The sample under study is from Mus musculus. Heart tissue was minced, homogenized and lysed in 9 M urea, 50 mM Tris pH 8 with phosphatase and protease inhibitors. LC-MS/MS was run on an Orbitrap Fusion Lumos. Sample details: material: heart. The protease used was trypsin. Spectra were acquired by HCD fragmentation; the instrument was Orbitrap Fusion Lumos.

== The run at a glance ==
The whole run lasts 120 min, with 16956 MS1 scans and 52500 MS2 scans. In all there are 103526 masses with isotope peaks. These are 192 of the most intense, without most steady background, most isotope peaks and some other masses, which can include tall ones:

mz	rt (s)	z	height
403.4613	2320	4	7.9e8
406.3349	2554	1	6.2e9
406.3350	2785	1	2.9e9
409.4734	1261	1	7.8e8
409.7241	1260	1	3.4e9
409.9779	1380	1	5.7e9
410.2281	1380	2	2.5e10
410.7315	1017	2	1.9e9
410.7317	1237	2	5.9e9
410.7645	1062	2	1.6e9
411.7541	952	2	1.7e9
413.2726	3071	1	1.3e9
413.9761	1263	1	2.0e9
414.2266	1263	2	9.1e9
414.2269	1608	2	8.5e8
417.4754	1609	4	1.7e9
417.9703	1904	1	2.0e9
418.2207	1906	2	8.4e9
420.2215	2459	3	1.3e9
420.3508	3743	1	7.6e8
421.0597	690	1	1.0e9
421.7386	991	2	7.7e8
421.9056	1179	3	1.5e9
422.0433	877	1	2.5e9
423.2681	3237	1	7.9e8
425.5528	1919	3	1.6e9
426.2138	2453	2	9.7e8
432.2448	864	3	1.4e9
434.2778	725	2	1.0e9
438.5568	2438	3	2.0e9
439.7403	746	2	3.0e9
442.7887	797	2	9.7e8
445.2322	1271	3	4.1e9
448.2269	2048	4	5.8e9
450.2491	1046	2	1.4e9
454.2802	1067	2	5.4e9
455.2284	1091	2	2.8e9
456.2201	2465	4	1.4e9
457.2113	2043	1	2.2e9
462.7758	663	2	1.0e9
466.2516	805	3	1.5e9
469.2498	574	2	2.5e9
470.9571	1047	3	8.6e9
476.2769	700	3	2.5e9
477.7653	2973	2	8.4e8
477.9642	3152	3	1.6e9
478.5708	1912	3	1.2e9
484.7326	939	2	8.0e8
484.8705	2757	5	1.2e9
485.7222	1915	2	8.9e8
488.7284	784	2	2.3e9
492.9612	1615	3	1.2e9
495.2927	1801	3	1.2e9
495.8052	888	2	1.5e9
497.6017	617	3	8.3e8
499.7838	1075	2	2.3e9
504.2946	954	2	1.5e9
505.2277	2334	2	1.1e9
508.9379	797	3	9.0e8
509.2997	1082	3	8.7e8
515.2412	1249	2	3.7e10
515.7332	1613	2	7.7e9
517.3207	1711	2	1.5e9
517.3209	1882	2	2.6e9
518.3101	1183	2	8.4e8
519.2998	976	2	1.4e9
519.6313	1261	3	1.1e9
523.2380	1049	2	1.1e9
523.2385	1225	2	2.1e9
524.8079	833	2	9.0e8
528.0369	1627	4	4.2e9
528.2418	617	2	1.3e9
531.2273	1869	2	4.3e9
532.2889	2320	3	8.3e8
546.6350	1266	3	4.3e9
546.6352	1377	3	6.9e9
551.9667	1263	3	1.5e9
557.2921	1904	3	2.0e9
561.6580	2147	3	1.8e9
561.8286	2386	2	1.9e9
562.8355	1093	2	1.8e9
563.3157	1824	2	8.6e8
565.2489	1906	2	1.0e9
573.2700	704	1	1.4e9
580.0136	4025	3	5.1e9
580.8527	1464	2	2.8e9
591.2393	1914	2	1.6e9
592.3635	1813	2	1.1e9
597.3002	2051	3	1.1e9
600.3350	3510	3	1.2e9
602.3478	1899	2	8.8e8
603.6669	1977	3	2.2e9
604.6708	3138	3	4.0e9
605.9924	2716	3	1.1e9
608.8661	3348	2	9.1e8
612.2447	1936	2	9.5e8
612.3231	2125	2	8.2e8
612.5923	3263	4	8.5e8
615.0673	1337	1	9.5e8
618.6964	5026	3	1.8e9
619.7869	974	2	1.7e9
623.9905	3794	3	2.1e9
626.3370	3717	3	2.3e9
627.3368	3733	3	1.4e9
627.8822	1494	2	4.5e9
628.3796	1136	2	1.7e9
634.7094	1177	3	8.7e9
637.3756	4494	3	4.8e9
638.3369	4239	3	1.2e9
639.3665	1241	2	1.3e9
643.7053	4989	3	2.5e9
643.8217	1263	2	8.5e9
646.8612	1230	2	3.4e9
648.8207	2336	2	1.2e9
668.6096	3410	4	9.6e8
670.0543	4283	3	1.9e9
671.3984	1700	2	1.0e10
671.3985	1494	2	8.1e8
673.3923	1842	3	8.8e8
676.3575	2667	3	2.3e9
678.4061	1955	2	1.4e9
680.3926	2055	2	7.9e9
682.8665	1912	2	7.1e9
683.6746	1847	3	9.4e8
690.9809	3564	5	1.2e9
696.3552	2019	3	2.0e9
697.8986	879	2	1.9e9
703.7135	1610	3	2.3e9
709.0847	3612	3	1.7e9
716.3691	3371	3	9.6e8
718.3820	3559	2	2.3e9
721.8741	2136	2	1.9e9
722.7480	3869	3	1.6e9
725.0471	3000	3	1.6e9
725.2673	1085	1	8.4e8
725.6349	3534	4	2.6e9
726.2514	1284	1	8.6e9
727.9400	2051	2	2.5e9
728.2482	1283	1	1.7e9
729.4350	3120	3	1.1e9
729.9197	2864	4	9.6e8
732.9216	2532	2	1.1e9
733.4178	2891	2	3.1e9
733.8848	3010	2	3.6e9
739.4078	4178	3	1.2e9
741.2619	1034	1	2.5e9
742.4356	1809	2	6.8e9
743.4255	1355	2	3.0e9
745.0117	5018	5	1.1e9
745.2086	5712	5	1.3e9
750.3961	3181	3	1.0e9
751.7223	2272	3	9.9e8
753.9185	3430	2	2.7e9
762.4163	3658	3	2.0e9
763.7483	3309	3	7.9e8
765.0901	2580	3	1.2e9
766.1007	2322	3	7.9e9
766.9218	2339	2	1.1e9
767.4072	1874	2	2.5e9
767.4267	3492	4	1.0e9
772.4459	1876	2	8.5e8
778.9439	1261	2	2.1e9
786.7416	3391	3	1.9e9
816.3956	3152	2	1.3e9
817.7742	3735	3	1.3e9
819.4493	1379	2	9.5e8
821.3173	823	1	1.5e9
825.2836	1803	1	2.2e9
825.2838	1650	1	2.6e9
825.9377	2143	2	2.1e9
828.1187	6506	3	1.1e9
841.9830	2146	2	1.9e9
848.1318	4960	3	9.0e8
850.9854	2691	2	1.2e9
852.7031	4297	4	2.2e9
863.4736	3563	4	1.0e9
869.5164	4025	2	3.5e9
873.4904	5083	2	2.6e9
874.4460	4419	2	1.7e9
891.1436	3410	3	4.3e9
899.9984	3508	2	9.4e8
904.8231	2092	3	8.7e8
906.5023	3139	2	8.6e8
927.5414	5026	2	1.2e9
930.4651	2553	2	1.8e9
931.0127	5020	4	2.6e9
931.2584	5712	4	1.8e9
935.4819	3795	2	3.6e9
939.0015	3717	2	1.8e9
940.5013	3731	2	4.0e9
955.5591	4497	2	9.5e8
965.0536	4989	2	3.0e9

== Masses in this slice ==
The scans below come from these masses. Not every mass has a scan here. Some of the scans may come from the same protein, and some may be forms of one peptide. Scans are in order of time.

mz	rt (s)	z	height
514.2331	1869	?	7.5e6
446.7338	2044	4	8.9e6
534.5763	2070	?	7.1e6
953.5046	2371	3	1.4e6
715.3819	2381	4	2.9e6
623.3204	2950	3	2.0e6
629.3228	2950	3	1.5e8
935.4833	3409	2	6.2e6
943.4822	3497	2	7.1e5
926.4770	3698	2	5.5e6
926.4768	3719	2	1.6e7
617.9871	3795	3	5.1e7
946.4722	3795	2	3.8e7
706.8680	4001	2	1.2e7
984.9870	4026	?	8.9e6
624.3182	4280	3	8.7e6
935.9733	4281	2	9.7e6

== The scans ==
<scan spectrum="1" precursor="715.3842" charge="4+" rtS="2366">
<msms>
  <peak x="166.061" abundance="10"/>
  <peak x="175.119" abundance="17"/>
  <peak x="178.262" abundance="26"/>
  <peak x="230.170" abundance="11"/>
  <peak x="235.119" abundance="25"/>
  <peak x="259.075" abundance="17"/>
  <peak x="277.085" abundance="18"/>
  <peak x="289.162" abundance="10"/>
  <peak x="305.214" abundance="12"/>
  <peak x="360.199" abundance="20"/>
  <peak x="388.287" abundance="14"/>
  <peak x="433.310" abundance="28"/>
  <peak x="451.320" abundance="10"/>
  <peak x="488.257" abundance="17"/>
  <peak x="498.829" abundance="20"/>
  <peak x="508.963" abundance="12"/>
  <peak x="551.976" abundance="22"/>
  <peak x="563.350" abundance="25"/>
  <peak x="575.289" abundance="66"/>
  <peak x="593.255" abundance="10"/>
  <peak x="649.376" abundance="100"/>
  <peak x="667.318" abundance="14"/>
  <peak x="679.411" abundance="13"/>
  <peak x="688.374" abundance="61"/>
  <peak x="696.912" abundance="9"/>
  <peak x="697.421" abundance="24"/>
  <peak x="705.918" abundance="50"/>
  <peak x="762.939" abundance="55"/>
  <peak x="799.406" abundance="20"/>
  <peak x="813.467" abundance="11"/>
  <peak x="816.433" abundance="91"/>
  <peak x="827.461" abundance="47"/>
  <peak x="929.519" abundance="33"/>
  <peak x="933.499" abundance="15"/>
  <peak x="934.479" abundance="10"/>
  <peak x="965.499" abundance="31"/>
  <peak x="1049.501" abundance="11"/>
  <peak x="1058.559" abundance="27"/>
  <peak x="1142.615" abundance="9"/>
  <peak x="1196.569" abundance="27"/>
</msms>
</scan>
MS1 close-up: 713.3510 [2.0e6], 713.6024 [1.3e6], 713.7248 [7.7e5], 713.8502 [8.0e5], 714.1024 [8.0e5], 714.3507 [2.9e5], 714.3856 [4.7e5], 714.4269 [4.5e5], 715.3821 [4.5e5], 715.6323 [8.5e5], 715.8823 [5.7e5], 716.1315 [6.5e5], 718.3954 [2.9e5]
Assigned peaks:
* 175.12 = y1
* 289.16 = y2
* 360.20 = y3
* 488.26 = y4
* 575.29 = y5
* 688.37 = y6
* 816.43 = y7
* 929.52 = y8
* 1058.56 = y9
* 433.31 = b1
* 498.83 = b3^2
* 563.35 = b4^2
* 649.38 = b6^2
* 705.92 = b7^2
* 762.94 = b8^2
* 508.96 = b8^3
* 827.46 = b9^2
* 551.98 = b9^3
* 965.50 = b11^2
* 1142.62 = b14^2
* 799.41 = y7-NH3
* 696.91 = b7-H2O^2
* 259.08 = int EM(ox)-H2O
* 277.09 = int EM(ox)
* 305.21 = tag ion
Shortlist:
  (tmtpro)-KK(tmtpro)MEGDLNEM(ox)EIQLSQANR, about even
  K(tmtpro)K(tmtpro)MEGDLNEM(ox)EIQLSQANR, about even
Source protein: Myosin-6 (Myh6, Q02566)

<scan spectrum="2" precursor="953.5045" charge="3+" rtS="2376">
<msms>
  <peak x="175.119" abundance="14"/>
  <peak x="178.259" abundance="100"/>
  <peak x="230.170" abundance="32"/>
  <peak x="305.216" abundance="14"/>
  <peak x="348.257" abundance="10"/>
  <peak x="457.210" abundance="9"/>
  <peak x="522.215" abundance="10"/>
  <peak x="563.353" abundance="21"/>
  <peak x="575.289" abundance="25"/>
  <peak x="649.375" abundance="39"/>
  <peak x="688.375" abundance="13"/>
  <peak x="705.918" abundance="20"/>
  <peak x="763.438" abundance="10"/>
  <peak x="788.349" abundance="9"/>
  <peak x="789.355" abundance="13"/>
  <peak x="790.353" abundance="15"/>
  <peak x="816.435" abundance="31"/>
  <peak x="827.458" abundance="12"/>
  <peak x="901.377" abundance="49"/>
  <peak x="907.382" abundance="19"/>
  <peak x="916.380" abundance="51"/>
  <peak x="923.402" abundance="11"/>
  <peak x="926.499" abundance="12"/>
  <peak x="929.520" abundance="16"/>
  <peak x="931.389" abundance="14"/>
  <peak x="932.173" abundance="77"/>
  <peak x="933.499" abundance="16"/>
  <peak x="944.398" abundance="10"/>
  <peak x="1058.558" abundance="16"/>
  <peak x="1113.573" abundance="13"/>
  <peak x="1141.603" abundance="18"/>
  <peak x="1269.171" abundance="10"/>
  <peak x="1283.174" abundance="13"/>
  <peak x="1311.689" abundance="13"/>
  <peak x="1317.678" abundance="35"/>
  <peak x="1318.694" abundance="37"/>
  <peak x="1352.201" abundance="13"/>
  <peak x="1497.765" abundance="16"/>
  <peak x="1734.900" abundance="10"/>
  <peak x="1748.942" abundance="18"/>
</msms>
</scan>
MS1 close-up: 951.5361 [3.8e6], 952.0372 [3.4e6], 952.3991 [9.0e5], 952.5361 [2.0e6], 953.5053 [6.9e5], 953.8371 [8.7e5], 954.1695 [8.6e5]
Assigned peaks:
* 175.12 = y1
* 575.29 = y5
* 688.38 = y6
* 816.44 = y7
* 929.52 = y8
* 1058.56 = y9
* 563.35 = b4^2
* 649.38 = b6^2
* 705.92 = b7^2
* 827.46 = b9^2
* 1141.60 = y10-CH4SO
* 1497.77 = y13-CH4SO
* 932.17 = precursor-CH4SO^3
* 305.22 = tag ion
Shortlist:
  (tmtpro)-KK(tmtpro)MEGDLNEM(ox)EIQLSQANR, about even
  K(tmtpro)K(tmtpro)MEGDLNEM(ox)EIQLSQANR, about even
Source protein: Myosin-6 (Myh6, Q02566)

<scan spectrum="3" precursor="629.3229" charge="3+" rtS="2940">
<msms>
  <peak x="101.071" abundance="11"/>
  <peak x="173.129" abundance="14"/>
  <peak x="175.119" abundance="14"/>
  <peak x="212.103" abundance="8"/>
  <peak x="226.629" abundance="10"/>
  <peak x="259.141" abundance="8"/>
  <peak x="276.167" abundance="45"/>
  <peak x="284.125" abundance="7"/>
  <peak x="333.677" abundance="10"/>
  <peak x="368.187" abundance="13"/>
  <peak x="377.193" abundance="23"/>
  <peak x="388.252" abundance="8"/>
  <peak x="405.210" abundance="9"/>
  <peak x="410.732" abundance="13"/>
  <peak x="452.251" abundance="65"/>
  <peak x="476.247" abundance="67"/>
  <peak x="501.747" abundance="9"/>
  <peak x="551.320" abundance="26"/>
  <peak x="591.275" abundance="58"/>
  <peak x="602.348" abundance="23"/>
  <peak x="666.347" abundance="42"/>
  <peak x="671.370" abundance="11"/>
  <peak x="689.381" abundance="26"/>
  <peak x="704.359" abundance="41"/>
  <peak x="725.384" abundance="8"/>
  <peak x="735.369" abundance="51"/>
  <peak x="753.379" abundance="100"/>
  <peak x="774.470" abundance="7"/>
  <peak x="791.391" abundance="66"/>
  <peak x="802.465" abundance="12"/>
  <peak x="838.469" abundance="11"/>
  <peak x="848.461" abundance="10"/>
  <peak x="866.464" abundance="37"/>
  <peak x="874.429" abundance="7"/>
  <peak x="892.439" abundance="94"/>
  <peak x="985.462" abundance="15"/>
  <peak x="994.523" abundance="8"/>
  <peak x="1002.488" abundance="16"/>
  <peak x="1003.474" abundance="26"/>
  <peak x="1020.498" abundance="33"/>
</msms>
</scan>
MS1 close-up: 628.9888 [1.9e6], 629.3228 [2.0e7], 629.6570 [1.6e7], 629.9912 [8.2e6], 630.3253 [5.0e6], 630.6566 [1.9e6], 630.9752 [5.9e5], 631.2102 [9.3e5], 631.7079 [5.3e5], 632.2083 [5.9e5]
Assigned peaks:
* 175.12 = y1
* 276.17 = y2
* 405.21 = y3
* 476.25 = y4
* 591.28 = y5
* 704.36 = y6
* 791.39 = y7
* 892.44 = y8
* 1020.50 = y9
* 452.25 = b1
* 551.32 = b2
* 666.35 = b3
* 753.38 = b4
* 866.46 = b5
* 994.52 = b6
* 259.14 = y2-NH3
* 874.43 = y8-H2O
* 1002.49 = y9-H2O
* 1003.47 = y9-NH3
* 501.75 = y9-H2O^2
* 602.35 = b3-CH4SO
* 689.38 = b4-CH4SO
* 735.37 = b4-H2O
* 802.47 = b5-CH4SO
* 848.46 = b5-H2O
* 725.38 = a4
* 838.47 = a5
* 101.07 = imm(Q)
Shortlist:
  (tmtpro)-M(ox)VDSLQTSLDAETR, almost certain
Source protein: Myosin-6 (Myh6, Q02566) (or a close relative)

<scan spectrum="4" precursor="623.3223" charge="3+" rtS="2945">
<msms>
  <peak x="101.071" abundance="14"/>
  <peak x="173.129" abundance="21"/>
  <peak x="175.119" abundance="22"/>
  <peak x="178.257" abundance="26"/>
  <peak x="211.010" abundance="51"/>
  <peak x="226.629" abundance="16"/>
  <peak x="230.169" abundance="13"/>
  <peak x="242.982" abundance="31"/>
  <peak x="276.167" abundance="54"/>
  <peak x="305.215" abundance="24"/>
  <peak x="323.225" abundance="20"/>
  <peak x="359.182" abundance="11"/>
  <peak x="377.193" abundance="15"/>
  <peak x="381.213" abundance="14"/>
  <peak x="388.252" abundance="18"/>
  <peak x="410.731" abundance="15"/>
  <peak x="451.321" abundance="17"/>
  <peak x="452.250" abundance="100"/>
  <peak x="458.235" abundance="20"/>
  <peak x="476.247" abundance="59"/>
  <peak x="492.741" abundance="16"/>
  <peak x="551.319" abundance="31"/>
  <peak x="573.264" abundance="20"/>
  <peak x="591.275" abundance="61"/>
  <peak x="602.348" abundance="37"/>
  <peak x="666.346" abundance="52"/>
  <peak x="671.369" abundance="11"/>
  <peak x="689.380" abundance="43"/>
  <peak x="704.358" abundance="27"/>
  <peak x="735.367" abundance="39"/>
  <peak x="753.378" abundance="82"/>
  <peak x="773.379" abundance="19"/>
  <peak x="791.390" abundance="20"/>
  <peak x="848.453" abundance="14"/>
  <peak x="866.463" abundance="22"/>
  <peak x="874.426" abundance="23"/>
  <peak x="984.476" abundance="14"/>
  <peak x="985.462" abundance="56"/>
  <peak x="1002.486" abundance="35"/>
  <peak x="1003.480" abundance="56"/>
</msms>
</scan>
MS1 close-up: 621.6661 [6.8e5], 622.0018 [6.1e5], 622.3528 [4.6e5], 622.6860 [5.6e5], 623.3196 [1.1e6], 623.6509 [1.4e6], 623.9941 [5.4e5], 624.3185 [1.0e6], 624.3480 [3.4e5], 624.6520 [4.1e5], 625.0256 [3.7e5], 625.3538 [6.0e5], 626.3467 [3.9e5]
Against scan 3, the neutral mass is about 18.00 Da lighter. Recurring here: scan 3's b4, b5, y1, y2, y4, y5, y6 and y7. Shifted by that mass: that scan's y8 to 874.43, y9 to 1002.49.
Assigned peaks:
* 175.12 = y1
* 276.17 = y2
* 476.25 = y4
* 591.28 = y5
* 704.36 = y6
* 791.39 = y7
* 874.43 = y8
* 1002.49 = y9
* 452.25 = b1
* 551.32 = b2
* 666.35 = b3
* 753.38 = b4
* 866.46 = b5
* 458.24 = y4-H2O
* 573.26 = y5-H2O
* 773.38 = y7-H2O
* 984.48 = y9-H2O
* 985.46 = y9-NH3
* 492.74 = y9-H2O^2
* 602.35 = b3-CH4SO
* 689.38 = b4-CH4SO
* 735.37 = b4-H2O
* 848.45 = b5-H2O
* 101.07 = imm(Q)
* 305.22 = tag ion
Shortlist:
  (tmtpro)-M(ox)VDSLQT(-h2o)SLDAETR, more likely than not
  (tmtpro)-M(ox)VDSLQTS(-h2o)LDAETR, less likely
Source protein: Myosin-6 (Myh6, Q02566) (or a close relative)

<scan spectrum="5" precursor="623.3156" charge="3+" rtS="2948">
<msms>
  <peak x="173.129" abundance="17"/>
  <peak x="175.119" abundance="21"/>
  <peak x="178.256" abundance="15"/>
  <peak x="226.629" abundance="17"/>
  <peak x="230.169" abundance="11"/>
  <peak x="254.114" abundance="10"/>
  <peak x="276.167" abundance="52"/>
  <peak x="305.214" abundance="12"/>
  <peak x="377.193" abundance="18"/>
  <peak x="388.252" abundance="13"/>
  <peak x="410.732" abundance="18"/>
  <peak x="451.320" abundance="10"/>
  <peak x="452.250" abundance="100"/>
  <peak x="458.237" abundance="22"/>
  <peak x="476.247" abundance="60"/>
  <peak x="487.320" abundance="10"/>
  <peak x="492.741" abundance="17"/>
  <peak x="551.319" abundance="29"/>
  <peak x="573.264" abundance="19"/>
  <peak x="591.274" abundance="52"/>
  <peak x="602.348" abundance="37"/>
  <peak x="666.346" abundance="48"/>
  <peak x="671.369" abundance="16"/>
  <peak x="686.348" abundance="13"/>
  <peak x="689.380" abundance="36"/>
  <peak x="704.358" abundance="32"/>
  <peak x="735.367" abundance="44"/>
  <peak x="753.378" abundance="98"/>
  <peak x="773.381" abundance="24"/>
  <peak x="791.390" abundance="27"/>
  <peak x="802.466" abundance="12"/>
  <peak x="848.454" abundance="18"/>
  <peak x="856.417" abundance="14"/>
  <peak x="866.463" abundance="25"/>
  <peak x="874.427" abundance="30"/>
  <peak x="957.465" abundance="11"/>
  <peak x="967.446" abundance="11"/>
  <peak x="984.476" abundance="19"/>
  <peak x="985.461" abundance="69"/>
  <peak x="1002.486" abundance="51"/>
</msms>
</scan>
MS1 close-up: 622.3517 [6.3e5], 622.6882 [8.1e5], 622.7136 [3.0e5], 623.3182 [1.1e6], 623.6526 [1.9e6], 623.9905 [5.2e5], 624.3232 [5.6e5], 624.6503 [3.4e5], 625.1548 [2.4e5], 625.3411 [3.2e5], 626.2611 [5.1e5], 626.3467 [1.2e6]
Relative to scan 3, the neutral mass is about 18.02 Da lighter. Shared peaks include that scan's b4, b5, y1, y2, y4, y5, y6 and y7. Shifted by that mass: that scan's y8 to 874.43, y9 to 1002.49.
Assigned peaks:
* 175.12 = y1
* 276.17 = y2
* 476.25 = y4
* 591.27 = y5
* 704.36 = y6
* 791.39 = y7
* 874.43 = y8
* 1002.49 = y9
* 452.25 = b1
* 551.32 = b2
* 666.35 = b3
* 753.38 = b4
* 866.46 = b5
* 458.24 = y4-H2O
* 573.26 = y5-H2O
* 686.35 = y6-H2O
* 773.38 = y7-H2O
* 856.42 = y8-H2O
* 984.48 = y9-H2O
* 985.46 = y9-NH3
* 492.74 = y9-H2O^2
* 487.32 = b2-CH4SO
* 602.35 = b3-CH4SO
* 689.38 = b4-CH4SO
* 735.37 = b4-H2O
* 802.47 = b5-CH4SO
* 848.45 = b5-H2O
* 305.21 = tag ion
Shortlist:
  (tmtpro)-M(ox)VDSLQT(-h2o)SLDAETR, more likely than not
  (tmtpro)-M(ox)VDSLQTS(-h2o)LDAETR, less likely
Source protein: Myosin-6 (Myh6, Q02566) (or a close relative)

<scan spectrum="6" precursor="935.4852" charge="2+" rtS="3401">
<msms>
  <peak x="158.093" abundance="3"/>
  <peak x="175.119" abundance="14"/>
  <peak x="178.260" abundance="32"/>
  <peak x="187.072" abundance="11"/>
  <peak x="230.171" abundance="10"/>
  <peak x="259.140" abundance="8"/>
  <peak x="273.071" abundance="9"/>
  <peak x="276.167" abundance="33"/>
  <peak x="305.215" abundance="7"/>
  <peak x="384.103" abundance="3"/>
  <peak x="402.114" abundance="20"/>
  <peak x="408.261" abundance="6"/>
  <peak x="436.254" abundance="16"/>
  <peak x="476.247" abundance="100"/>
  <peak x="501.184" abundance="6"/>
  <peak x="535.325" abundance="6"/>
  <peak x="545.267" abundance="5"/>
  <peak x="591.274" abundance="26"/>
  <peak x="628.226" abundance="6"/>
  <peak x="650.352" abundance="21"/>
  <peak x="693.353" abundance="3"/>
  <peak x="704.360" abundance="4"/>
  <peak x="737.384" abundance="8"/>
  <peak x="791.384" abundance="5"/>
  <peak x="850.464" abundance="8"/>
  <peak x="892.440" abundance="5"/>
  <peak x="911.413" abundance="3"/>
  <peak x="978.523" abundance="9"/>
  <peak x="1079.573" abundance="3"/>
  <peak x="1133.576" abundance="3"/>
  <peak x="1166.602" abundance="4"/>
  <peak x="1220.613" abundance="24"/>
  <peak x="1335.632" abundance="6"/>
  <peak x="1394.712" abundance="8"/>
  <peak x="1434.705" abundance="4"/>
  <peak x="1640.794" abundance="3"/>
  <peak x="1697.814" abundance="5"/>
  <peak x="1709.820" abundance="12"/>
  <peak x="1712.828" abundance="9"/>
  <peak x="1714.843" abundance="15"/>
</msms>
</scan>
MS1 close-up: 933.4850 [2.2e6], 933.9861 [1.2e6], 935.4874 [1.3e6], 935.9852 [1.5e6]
Against scan 3, the neutral mass is about 15.99 Da lighter. Shared peaks include that scan's y1, y2, y4, y5, y6, y7 and y8. Moved by the same mass: that scan's b1 to 436.25, b2 to 535.33, b3 to 650.35, b4 to 737.38, b5 to 850.46.
Assigned peaks:
* 175.12 = y1
* 276.17 = y2
* 476.25 = y4
* 591.27 = y5
* 704.36 = y6
* 791.38 = y7
* 892.44 = y8
* 1133.58 = y10
* 1220.61 = y11
* 1335.63 = y12
* 1434.71 = y13
* 436.25 = b1
* 535.33 = b2
* 650.35 = b3
* 737.38 = b4
* 850.46 = b5
* 978.52 = b6
* 1079.57 = b7
* 1166.60 = b8
* 1394.71 = b10
* 158.09 = y1-NH3
* 259.14 = y2-NH3
* 408.26 = a1
* 187.07 = int DA
* 305.22 = tag ion
Shortlist:
  (tmtpro)-MVDSLQTSLDAETR, almost certain
Source protein: Myosin-6 (Myh6, Q02566) (or a close relative)

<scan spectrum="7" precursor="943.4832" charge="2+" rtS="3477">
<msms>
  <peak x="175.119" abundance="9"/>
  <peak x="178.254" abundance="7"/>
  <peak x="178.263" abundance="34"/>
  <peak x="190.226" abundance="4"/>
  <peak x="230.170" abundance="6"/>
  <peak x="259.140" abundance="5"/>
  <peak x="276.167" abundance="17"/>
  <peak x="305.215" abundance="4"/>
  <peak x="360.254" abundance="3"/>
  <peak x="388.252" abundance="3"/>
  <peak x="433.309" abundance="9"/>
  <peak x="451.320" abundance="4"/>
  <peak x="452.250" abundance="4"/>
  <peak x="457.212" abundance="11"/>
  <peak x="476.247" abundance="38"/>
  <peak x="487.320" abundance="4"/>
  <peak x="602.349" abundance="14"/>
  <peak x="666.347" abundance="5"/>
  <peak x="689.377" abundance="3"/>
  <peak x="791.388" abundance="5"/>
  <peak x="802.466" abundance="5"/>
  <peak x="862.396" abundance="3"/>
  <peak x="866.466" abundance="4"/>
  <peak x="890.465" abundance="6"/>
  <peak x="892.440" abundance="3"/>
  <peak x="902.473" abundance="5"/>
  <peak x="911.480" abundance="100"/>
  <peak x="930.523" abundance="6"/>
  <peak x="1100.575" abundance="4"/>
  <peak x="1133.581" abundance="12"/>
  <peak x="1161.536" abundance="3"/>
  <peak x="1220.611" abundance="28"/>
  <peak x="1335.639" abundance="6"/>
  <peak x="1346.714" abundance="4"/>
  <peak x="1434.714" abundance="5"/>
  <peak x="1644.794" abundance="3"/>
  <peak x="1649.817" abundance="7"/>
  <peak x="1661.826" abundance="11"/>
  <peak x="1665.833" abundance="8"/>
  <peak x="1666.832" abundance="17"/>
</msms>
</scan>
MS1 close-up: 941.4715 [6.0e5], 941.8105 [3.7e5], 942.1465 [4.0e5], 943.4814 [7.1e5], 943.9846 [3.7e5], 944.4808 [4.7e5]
The same neutral mass as scan 3, at another charge, but 9 min later. The peaks in common include scan 3's b1, b3, b5, y1, y2, y4, y7 and y8.
Assigned peaks:
* 175.12 = y1
* 276.17 = y2
* 476.25 = y4
* 791.39 = y7
* 892.44 = y8
* 1133.58 = y10
* 1220.61 = y11
* 1335.64 = y12
* 1434.71 = y13
* 452.25 = b1
* 666.35 = b3
* 866.47 = b5
* 259.14 = y2-NH3
* 487.32 = b2-CH4SO
* 602.35 = b3-CH4SO
* 689.38 = b4-CH4SO
* 802.47 = b5-CH4SO
* 930.52 = b6-CH4SO
* 1346.71 = b10-CH4SO
* 911.48 = precursor-CH4SO^2
* 305.22 = tag ion
Shortlist:
  (tmtpro)-M(ox)VDSLQTSLDAETR, almost certain
Source protein: Myosin-6 (Myh6, Q02566) (or a close relative)

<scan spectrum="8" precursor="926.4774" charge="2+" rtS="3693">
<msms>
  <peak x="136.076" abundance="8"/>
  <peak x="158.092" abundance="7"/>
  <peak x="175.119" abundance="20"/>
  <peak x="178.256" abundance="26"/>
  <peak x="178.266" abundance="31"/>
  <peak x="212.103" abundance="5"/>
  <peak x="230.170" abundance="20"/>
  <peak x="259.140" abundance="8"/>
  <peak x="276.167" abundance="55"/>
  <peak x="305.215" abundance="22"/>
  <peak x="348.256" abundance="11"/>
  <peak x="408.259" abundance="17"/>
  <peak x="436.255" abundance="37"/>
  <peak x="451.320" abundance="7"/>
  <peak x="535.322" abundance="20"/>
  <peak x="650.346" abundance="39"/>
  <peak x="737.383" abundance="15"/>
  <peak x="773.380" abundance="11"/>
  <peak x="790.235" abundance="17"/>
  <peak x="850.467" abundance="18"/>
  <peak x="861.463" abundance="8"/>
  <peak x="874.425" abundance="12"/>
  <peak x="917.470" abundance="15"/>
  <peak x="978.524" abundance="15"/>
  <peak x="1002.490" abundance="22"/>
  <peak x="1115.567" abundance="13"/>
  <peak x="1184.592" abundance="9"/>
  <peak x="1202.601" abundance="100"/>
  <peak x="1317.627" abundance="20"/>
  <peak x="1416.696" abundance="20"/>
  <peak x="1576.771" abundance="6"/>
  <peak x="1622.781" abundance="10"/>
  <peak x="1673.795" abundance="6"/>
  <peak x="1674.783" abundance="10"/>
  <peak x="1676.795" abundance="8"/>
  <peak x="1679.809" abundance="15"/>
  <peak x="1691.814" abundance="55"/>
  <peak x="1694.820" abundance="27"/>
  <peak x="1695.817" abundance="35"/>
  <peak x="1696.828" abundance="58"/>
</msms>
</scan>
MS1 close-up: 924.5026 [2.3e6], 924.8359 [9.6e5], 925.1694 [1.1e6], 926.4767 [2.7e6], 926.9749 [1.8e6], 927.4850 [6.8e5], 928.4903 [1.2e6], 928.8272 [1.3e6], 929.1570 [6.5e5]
Assigned peaks:
* 175.12 = y1
* 276.17 = y2
* 773.38 = y7
* 874.43 = y8
* 1002.49 = y9
* 1115.57 = y10
* 1202.60 = y11
* 1317.63 = y12
* 1416.70 = y13
* 436.26 = b1
* 535.32 = b2
* 650.35 = b3
* 737.38 = b4
* 850.47 = b5
* 978.52 = b6
* 1576.77 = b12
* 158.09 = y1-NH3
* 259.14 = y2-NH3
* 1184.59 = y11-H2O
* 408.26 = a1
* 917.47 = precursor-H2O^2
* 305.22 = tag ion
Shortlist:
  (tmtpro)-MVDSLQTSLD(-h2o)AETR, about even
  (tmtpro)-MVDSLQTS(-h2o)LDAETR, less likely
  (tmtpro)-MVDSLQTSLDAE(-h2o)TR, less likely
Source protein: Myosin-6 (Myh6, Q02566) (or a close relative)

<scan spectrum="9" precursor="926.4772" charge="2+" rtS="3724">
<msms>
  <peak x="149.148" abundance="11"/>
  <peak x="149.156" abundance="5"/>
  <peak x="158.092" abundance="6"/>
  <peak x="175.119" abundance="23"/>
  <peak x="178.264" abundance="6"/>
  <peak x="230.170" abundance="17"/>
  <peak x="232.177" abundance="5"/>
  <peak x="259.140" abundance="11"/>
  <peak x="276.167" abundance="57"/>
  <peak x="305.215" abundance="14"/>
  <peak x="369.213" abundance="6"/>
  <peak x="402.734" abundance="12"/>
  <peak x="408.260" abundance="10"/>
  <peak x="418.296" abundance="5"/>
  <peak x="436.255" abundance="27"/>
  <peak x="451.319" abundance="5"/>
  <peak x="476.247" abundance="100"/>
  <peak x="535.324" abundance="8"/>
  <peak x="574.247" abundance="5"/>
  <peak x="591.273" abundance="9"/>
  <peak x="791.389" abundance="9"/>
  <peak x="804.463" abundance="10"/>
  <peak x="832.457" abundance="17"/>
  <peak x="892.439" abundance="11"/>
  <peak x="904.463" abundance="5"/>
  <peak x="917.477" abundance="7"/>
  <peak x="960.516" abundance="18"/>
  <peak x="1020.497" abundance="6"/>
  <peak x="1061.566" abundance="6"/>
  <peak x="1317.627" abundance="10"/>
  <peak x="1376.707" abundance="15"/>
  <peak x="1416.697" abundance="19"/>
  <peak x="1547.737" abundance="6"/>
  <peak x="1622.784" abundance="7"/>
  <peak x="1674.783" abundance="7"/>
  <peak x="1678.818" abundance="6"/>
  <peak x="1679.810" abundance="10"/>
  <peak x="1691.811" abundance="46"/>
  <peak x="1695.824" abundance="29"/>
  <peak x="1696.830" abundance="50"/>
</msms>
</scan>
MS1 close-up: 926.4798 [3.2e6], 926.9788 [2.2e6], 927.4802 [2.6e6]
Relative to scan 6, this peptide measures about 18.02 Da lighter. The peaks in common include scan 6's b1, b2, y1, y2, y4, y5, y7 and y8. Moved by the same mass: that scan's b5 to 832.46, b6 to 960.52, b7 to 1061.57, b10 to 1376.71, y12 to 1317.63.
Assigned peaks:
* 175.12 = y1
* 276.17 = y2
* 476.25 = y4
* 591.27 = y5
* 791.39 = y7
* 892.44 = y8
* 1020.50 = y9
* 1317.63 = y12
* 1416.70 = y13
* 436.26 = b1
* 535.32 = b2
* 832.46 = b5
* 960.52 = b6
* 1061.57 = b7
* 1376.71 = b10
* 158.09 = y1-NH3
* 259.14 = y2-NH3
* 574.25 = y5-NH3
* 408.26 = a1
* 804.46 = a5
* 917.48 = precursor-H2O^2
* 305.22 = tag ion
Shortlist:
  (tmtpro)-MVD(-h2o)SLQTSLDAETR, about even
  (tmtpro)-MVDS(-h2o)LQTSLDAETR, less likely
Source protein: Myosin-6 (Myh6, Q02566) (or a close relative)

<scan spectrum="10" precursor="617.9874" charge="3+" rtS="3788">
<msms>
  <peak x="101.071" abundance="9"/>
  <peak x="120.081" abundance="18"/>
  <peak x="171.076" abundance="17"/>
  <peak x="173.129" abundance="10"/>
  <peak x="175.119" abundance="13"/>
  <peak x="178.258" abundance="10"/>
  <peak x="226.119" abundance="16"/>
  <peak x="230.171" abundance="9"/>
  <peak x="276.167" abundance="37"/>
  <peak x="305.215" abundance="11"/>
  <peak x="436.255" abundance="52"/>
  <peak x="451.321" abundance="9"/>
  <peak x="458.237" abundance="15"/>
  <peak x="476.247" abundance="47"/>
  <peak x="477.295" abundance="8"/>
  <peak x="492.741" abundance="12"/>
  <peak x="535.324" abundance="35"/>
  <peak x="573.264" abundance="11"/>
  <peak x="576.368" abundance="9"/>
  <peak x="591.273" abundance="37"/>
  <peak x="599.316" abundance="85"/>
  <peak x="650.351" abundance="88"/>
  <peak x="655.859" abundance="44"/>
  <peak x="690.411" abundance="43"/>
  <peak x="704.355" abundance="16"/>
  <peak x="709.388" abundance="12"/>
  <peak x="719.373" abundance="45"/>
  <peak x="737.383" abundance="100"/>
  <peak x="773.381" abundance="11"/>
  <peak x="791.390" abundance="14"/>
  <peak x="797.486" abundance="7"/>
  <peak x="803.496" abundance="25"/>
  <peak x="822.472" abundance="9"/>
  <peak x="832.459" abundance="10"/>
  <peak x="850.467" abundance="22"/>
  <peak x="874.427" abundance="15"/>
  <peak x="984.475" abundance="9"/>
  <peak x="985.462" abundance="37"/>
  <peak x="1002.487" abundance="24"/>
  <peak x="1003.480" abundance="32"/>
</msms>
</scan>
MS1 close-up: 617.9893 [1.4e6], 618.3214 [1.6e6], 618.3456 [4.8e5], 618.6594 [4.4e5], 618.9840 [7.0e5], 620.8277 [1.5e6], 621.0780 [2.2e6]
Relative to scan 6, the neutral mass is about 18.02 Da lighter. The peaks in common include that scan's b4, b5, y1, y2, y4, y5, y6 and y7. Moved by the same mass: scan 6's y8 to 874.43.
Assigned peaks:
* 175.12 = y1
* 276.17 = y2
* 476.25 = y4
* 591.27 = y5
* 704.36 = y6
* 791.39 = y7
* 874.43 = y8
* 1002.49 = y9
* 436.26 = b1
* 535.32 = b2
* 650.35 = b3
* 737.38 = b4
* 850.47 = b5
* 458.24 = y4-H2O
* 573.26 = y5-H2O
* 773.38 = y7-H2O
* 984.48 = y9-H2O
* 985.46 = y9-NH3
* 492.74 = y9-H2O^2
* 719.37 = b4-H2O
* 832.46 = b5-H2O
* 709.39 = a4
* 822.47 = a5
* 171.08 = int T(-h2o)S
* 101.07 = imm(Q)
* 305.22 = tag ion
Shortlist:
  (tmtpro)-MVDSLQT(-h2o)SLDAETR, highly likely
Source protein: Myosin-6 (Myh6, Q02566) (or a close relative)

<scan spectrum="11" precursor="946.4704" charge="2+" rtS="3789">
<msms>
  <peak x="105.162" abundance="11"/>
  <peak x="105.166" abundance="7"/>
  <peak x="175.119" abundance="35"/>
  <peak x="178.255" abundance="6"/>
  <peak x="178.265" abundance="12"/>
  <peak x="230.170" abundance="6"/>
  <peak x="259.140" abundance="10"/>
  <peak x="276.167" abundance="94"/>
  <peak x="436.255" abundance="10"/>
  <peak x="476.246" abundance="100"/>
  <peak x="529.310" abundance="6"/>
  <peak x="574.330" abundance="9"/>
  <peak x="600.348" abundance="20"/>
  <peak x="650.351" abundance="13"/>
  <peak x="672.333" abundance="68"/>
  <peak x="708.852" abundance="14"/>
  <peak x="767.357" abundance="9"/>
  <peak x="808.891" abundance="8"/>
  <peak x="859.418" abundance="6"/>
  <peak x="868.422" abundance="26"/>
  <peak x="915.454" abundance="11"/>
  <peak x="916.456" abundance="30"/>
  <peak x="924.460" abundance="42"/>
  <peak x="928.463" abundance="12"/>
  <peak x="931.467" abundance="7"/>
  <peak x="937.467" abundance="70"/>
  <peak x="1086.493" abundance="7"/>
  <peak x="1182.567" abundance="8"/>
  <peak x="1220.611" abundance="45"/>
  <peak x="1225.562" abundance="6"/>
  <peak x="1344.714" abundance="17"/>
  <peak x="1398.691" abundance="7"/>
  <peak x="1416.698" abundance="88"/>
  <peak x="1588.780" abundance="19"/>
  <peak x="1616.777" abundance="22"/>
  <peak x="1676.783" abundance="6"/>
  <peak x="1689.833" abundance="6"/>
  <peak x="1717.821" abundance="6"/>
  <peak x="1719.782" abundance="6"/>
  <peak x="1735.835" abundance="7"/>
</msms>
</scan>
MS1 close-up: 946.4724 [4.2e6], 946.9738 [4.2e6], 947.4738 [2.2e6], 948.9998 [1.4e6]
Assigned peaks:
* 175.12 = y1
* 276.17 = y2
* 476.25 = y4
* 1220.61 = y11
* 436.26 = b1
* 672.33 = b3
* 1416.70 = b10
* 1616.78 = b12
* 1717.82 = b13
* 259.14 = y2-NH3
* 1398.69 = b10-H2O
* 1588.78 = a12
* 1689.83 = a13
* 937.47 = precursor-H2O^2
Shortlist:
  (tmtpro)-MVDSLQTSLDAETR with a sodium ion in place of a proton (+21.982 Da) (unlocalised), about even
Source protein: Myosin-6 (Myh6, Q02566) (or a close relative), if the peptide is right

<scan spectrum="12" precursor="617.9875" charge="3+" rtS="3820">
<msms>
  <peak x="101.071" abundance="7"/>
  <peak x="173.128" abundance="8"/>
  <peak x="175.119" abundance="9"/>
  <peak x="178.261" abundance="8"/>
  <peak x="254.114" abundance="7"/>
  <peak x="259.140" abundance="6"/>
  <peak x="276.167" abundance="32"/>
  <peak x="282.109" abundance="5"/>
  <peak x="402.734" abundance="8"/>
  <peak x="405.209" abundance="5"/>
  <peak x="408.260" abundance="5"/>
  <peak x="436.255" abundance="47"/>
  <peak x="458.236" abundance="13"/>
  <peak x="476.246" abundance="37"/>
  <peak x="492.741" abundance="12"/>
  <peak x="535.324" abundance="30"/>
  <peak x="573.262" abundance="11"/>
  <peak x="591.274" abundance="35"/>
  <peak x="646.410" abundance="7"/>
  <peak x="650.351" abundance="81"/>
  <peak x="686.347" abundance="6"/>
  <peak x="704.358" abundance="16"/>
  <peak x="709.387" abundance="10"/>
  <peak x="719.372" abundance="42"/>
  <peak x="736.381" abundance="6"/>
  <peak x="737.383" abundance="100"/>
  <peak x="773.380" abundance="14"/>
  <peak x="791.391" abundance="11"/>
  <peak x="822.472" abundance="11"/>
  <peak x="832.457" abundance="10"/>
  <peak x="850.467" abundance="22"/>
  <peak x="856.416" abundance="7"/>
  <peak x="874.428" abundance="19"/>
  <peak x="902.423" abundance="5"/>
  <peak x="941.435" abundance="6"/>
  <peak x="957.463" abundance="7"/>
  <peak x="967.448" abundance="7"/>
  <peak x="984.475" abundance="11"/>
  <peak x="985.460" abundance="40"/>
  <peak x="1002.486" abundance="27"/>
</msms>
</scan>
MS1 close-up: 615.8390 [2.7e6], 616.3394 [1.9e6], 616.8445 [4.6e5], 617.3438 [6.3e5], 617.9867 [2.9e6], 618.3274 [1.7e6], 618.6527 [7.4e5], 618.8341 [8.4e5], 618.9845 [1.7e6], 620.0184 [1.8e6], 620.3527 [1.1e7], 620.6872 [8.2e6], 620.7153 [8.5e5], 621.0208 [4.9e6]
Assigned peaks:
* 175.12 = y1
* 276.17 = y2
* 405.21 = y3
* 476.25 = y4
* 591.27 = y5
* 704.36 = y6
* 791.39 = y7
* 874.43 = y8
* 1002.49 = y9
* 436.26 = b1
* 535.32 = b2
* 650.35 = b3
* 737.38 = b4
* 850.47 = b5
* 259.14 = y2-NH3
* 458.24 = y4-H2O
* 573.26 = y5-H2O
* 686.35 = y6-H2O
* 773.38 = y7-H2O
* 856.42 = y8-H2O
* 984.48 = y9-H2O
* 985.46 = y9-NH3
* 492.74 = y9-H2O^2
* 719.37 = b4-H2O
* 832.46 = b5-H2O
* 408.26 = a1
* 709.39 = a4
* 822.47 = a5
* 101.07 = imm(Q)
Shortlist:
  (tmtpro)-MVDSLQT(-h2o)SLDAETR, about even
  (tmtpro)-MVDSLQTS(-h2o)LDAETR, about even
Source protein: Myosin-6 (Myh6, Q02566) (or a close relative)

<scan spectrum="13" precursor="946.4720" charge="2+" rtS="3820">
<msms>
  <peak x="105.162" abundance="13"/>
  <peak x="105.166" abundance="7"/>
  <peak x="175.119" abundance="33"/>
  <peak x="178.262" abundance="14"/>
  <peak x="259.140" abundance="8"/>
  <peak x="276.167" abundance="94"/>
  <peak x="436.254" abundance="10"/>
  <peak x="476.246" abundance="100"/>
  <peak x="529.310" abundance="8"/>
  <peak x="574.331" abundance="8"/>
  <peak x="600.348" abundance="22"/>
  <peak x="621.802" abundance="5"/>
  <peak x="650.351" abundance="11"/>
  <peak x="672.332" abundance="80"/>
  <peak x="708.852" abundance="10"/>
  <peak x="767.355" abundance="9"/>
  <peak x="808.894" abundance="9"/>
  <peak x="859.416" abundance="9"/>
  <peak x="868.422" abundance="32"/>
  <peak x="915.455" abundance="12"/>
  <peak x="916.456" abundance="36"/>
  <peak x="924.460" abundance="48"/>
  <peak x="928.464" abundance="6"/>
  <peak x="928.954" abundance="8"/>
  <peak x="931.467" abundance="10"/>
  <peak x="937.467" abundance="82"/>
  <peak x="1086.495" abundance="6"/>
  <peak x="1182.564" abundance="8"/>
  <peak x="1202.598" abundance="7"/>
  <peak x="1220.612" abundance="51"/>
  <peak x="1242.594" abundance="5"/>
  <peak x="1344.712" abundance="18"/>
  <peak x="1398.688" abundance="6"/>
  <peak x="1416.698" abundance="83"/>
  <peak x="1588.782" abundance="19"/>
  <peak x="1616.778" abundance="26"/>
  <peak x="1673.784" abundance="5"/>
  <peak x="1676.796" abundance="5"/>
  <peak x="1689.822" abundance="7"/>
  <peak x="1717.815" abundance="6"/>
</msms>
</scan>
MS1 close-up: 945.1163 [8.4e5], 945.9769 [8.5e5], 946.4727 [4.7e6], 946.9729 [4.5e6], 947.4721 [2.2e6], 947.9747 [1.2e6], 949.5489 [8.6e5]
Assigned peaks:
* 175.12 = y1
* 276.17 = y2
* 476.25 = y4
* 1220.61 = y11
* 436.25 = b1
* 672.33 = b3
* 1416.70 = b10
* 1616.78 = b12
* 1717.82 = b13
* 259.14 = y2-NH3
* 1202.60 = y11-H2O
* 1398.69 = b10-H2O
* 1588.78 = a12
* 1689.82 = a13
* 937.47 = precursor-H2O^2
Shortlist:
  (tmtpro)-MVDSLQTSLDAETR plus a sodium ion in place of a proton (+21.982 Da), site not determined, about even
Source protein: Myosin-6 (Myh6, Q02566) (or a close relative), if the peptide is right

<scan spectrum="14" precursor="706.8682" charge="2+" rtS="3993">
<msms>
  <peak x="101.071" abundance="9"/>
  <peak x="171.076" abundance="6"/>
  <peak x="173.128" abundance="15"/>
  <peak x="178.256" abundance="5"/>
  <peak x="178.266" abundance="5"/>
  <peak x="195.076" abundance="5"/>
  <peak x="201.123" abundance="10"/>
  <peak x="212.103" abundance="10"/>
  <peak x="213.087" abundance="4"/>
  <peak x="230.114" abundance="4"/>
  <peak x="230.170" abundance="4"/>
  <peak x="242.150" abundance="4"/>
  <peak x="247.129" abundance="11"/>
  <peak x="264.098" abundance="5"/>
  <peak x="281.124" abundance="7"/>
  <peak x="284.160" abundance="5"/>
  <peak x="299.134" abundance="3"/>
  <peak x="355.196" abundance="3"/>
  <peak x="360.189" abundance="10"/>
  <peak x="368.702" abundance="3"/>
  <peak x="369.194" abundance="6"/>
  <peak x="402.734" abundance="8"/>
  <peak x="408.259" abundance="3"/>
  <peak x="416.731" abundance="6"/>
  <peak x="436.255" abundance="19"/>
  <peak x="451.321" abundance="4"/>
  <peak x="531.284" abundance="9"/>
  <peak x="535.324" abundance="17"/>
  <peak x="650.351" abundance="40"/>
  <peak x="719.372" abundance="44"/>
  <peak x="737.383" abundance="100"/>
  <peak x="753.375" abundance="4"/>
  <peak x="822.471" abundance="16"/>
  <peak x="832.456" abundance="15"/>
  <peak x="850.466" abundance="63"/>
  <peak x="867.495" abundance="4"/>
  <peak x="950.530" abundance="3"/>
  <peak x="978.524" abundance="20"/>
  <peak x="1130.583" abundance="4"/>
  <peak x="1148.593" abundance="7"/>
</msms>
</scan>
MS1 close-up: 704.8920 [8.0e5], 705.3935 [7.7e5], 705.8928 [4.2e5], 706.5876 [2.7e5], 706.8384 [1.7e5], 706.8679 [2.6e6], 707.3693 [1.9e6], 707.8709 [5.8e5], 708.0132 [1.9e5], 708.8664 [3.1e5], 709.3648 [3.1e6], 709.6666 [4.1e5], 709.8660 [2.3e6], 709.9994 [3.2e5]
Against scan 6, this peptide measures about 457.23 Da lighter. The peaks in common include scan 6's b1, b2, b3, b4, b5 and b6. Moved by the same mass: scan 6's y6 to 247.13 (y2 here).
Assigned peaks:
* 247.13 = y2
* 436.26 = b1
* 535.32 = b2
* 650.35 = b3
* 737.38 = b4
* 850.47 = b5
* 978.52 = b6
* 719.37 = b4-H2O
* 832.46 = b5-H2O
* 1148.59 = b8-H2O
* 408.26 = a1
* 822.47 = a5
* 950.53 = a6
* 173.13 = int SL-CO
* 201.12 = int SL
* 212.10 = int QT-H2O
* 230.11 = int QT
* 242.15 = int LQ
* 101.07 = imm(Q)
Shortlist:
  (tmtpro)-MVDSLQTSLD, almost certain
Source protein: Myosin-6 (Myh6, Q02566) (or a close relative)

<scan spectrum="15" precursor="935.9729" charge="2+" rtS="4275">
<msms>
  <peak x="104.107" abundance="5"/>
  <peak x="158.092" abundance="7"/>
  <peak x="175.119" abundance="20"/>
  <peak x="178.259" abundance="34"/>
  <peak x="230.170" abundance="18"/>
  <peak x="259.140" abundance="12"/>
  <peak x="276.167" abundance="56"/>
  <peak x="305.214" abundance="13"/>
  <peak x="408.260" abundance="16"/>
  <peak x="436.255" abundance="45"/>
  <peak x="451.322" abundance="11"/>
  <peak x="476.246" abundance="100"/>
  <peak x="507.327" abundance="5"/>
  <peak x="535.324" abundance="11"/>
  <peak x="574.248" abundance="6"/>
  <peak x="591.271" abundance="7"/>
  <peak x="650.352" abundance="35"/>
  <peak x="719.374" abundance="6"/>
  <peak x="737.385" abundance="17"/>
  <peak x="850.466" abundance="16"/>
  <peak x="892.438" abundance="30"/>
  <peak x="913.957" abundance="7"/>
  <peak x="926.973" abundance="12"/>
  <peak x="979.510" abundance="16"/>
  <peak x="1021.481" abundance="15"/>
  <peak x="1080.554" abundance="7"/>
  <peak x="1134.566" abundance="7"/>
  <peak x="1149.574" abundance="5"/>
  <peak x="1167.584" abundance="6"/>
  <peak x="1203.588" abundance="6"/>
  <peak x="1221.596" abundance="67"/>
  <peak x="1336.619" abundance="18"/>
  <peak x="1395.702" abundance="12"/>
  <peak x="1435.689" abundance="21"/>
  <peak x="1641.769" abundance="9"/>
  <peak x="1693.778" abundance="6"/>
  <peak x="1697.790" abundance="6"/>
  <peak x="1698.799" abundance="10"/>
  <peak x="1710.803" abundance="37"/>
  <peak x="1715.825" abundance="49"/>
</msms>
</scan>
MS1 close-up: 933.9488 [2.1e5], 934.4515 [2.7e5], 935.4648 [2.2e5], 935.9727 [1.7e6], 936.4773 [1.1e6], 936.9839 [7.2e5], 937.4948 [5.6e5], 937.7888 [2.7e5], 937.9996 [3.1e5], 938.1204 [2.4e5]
Relative to scan 6, this peptide measures about 0.98 Da heavier. Recurring here: that scan's b3, b4, b5, y1, y2, y4, y5 and y8. Shifted by that mass: that scan's b6 to 979.51, b7 to 1080.55, b8 to 1167.58, b10 to 1395.70, y10 to 1134.57.
Assigned peaks:
* 175.12 = y1
* 276.17 = y2
* 476.25 = y4
* 591.27 = y5
* 892.44 = y8
* 1021.48 = y9
* 1134.57 = y10
* 1221.60 = y11
* 1336.62 = y12
* 1435.69 = y13
* 436.26 = b1
* 535.32 = b2
* 650.35 = b3
* 737.39 = b4
* 850.47 = b5
* 979.51 = b6
* 1080.55 = b7
* 1167.58 = b8
* 1395.70 = b10
* 158.09 = y1-NH3
* 259.14 = y2-NH3
* 574.25 = y5-NH3
* 1203.59 = y11-H2O
* 719.37 = b4-H2O
* 1149.57 = b8-H2O
* 408.26 = a1
* 507.33 = a2
* 926.97 = precursor-H2O^2
* 305.21 = tag ion
Shortlist:
  (tmtpro)-MVDSLQ(deam)TSLDAETR, almost certain
Source protein: Myosin-6 (Myh6, Q02566) (or a close relative)

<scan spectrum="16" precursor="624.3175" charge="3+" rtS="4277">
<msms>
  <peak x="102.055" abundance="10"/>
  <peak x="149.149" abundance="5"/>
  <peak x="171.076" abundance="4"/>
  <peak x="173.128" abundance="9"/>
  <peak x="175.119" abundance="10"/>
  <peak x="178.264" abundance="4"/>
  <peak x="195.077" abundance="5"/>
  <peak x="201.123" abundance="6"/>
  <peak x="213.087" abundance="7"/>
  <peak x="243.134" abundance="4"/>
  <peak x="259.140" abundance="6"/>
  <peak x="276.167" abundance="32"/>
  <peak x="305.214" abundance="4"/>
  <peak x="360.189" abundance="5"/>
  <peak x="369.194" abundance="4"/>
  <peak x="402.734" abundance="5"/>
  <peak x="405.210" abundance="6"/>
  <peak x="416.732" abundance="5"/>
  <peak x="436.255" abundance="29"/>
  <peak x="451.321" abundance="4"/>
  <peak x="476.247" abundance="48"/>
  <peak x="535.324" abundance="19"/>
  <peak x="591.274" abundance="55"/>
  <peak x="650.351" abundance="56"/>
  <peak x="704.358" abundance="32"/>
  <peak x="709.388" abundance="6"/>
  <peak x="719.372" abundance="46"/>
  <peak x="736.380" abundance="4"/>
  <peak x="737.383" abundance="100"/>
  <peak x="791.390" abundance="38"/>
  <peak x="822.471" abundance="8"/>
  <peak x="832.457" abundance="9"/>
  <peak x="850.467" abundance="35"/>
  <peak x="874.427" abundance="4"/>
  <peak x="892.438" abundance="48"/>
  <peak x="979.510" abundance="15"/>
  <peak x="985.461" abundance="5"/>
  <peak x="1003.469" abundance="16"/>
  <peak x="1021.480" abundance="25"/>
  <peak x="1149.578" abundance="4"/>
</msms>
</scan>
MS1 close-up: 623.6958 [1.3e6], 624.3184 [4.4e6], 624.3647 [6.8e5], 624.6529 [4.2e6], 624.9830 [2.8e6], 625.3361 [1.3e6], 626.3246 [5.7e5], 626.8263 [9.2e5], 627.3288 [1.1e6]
Same neutral mass as scan 15, at another charge and at about the same time. Shared peaks include scan 15's b5, b6, y1, y2, y4, y5, y8 and y9.
Assigned peaks:
* 175.12 = y1
* 276.17 = y2
* 405.21 = y3
* 476.25 = y4
* 591.27 = y5
* 704.36 = y6
* 791.39 = y7
* 892.44 = y8
* 1021.48 = y9
* 436.26 = b1
* 535.32 = b2
* 650.35 = b3
* 737.38 = b4
* 850.47 = b5
* 979.51 = b6
* 259.14 = y2-NH3
* 874.43 = y8-H2O
* 1003.47 = y9-H2O
* 719.37 = b4-H2O
* 832.46 = b5-H2O
* 1149.58 = b8-H2O
* 709.39 = a4
* 822.47 = a5
* 173.13 = int SL-CO
* 201.12 = int SL
* 243.13 = int LQ(deam)
* 102.06 = imm(E)
* 305.21 = tag ion
Shortlist:
  (tmtpro)-MVDSLQ(deam)TSLDAETR, almost certain
Source protein: Myosin-6 (Myh6, Q02566) (or a close relative)

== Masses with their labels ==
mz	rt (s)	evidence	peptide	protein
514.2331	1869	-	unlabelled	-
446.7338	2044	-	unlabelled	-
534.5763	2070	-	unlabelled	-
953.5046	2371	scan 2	(tmtpro)-KK(tmtpro)MEGDLNEM(ox)EIQLSQANR (site uncertain)	Myh6
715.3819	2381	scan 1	(tmtpro)-KK(tmtpro)MEGDLNEM(ox)EIQLSQANR (site uncertain)	Myh6
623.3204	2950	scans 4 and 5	(tmtpro)-M(ox)VDSLQT(-h2o)SLDAETR (site uncertain)	Myh6 (or a close relative)
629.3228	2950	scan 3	(tmtpro)-M(ox)VDSLQTSLDAETR	Myh6 (or a close relative)
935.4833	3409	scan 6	(tmtpro)-MVDSLQTSLDAETR	Myh6 (or a close relative)
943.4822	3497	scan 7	(tmtpro)-M(ox)VDSLQTSLDAETR	Myh6 (or a close relative)
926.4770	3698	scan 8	(tmtpro)-MVDSLQTSLD(-h2o)AETR (site uncertain)	Myh6 (or a close relative)
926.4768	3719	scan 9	(tmtpro)-MVD(-h2o)SLQTSLDAETR (site uncertain)	Myh6 (or a close relative)
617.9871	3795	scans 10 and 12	(tmtpro)-MVDSLQT(-h2o)SLDAETR	Myh6 (or a close relative)
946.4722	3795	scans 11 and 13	(tmtpro)-MVDSLQTSLDAETR with a sodium ion in place of a proton (+21.982 Da) (unlocalised) (only a guess)	Myh6 (or a close relative), if the peptide is right
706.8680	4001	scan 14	(tmtpro)-MVDSLQTSLD	Myh6 (or a close relative)
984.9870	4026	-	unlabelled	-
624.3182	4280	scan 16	(tmtpro)-MVDSLQ(deam)TSLDAETR	Myh6 (or a close relative)
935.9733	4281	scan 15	(tmtpro)-MVDSLQ(deam)TSLDAETR	Myh6 (or a close relative)

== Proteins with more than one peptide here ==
- Scans 1, 2, 3, 4, 5, 6, 7, 8, 9, 10, 12, 14, 15 and 16: 3 peptides of Myosin-6 (Myh6, Q02566). These scans cover residues 1595-1608 and 1618-1636 of its 1938 residues. 2 of the peptides could also come from a close relative. Scans 11 and 13 may belong here too.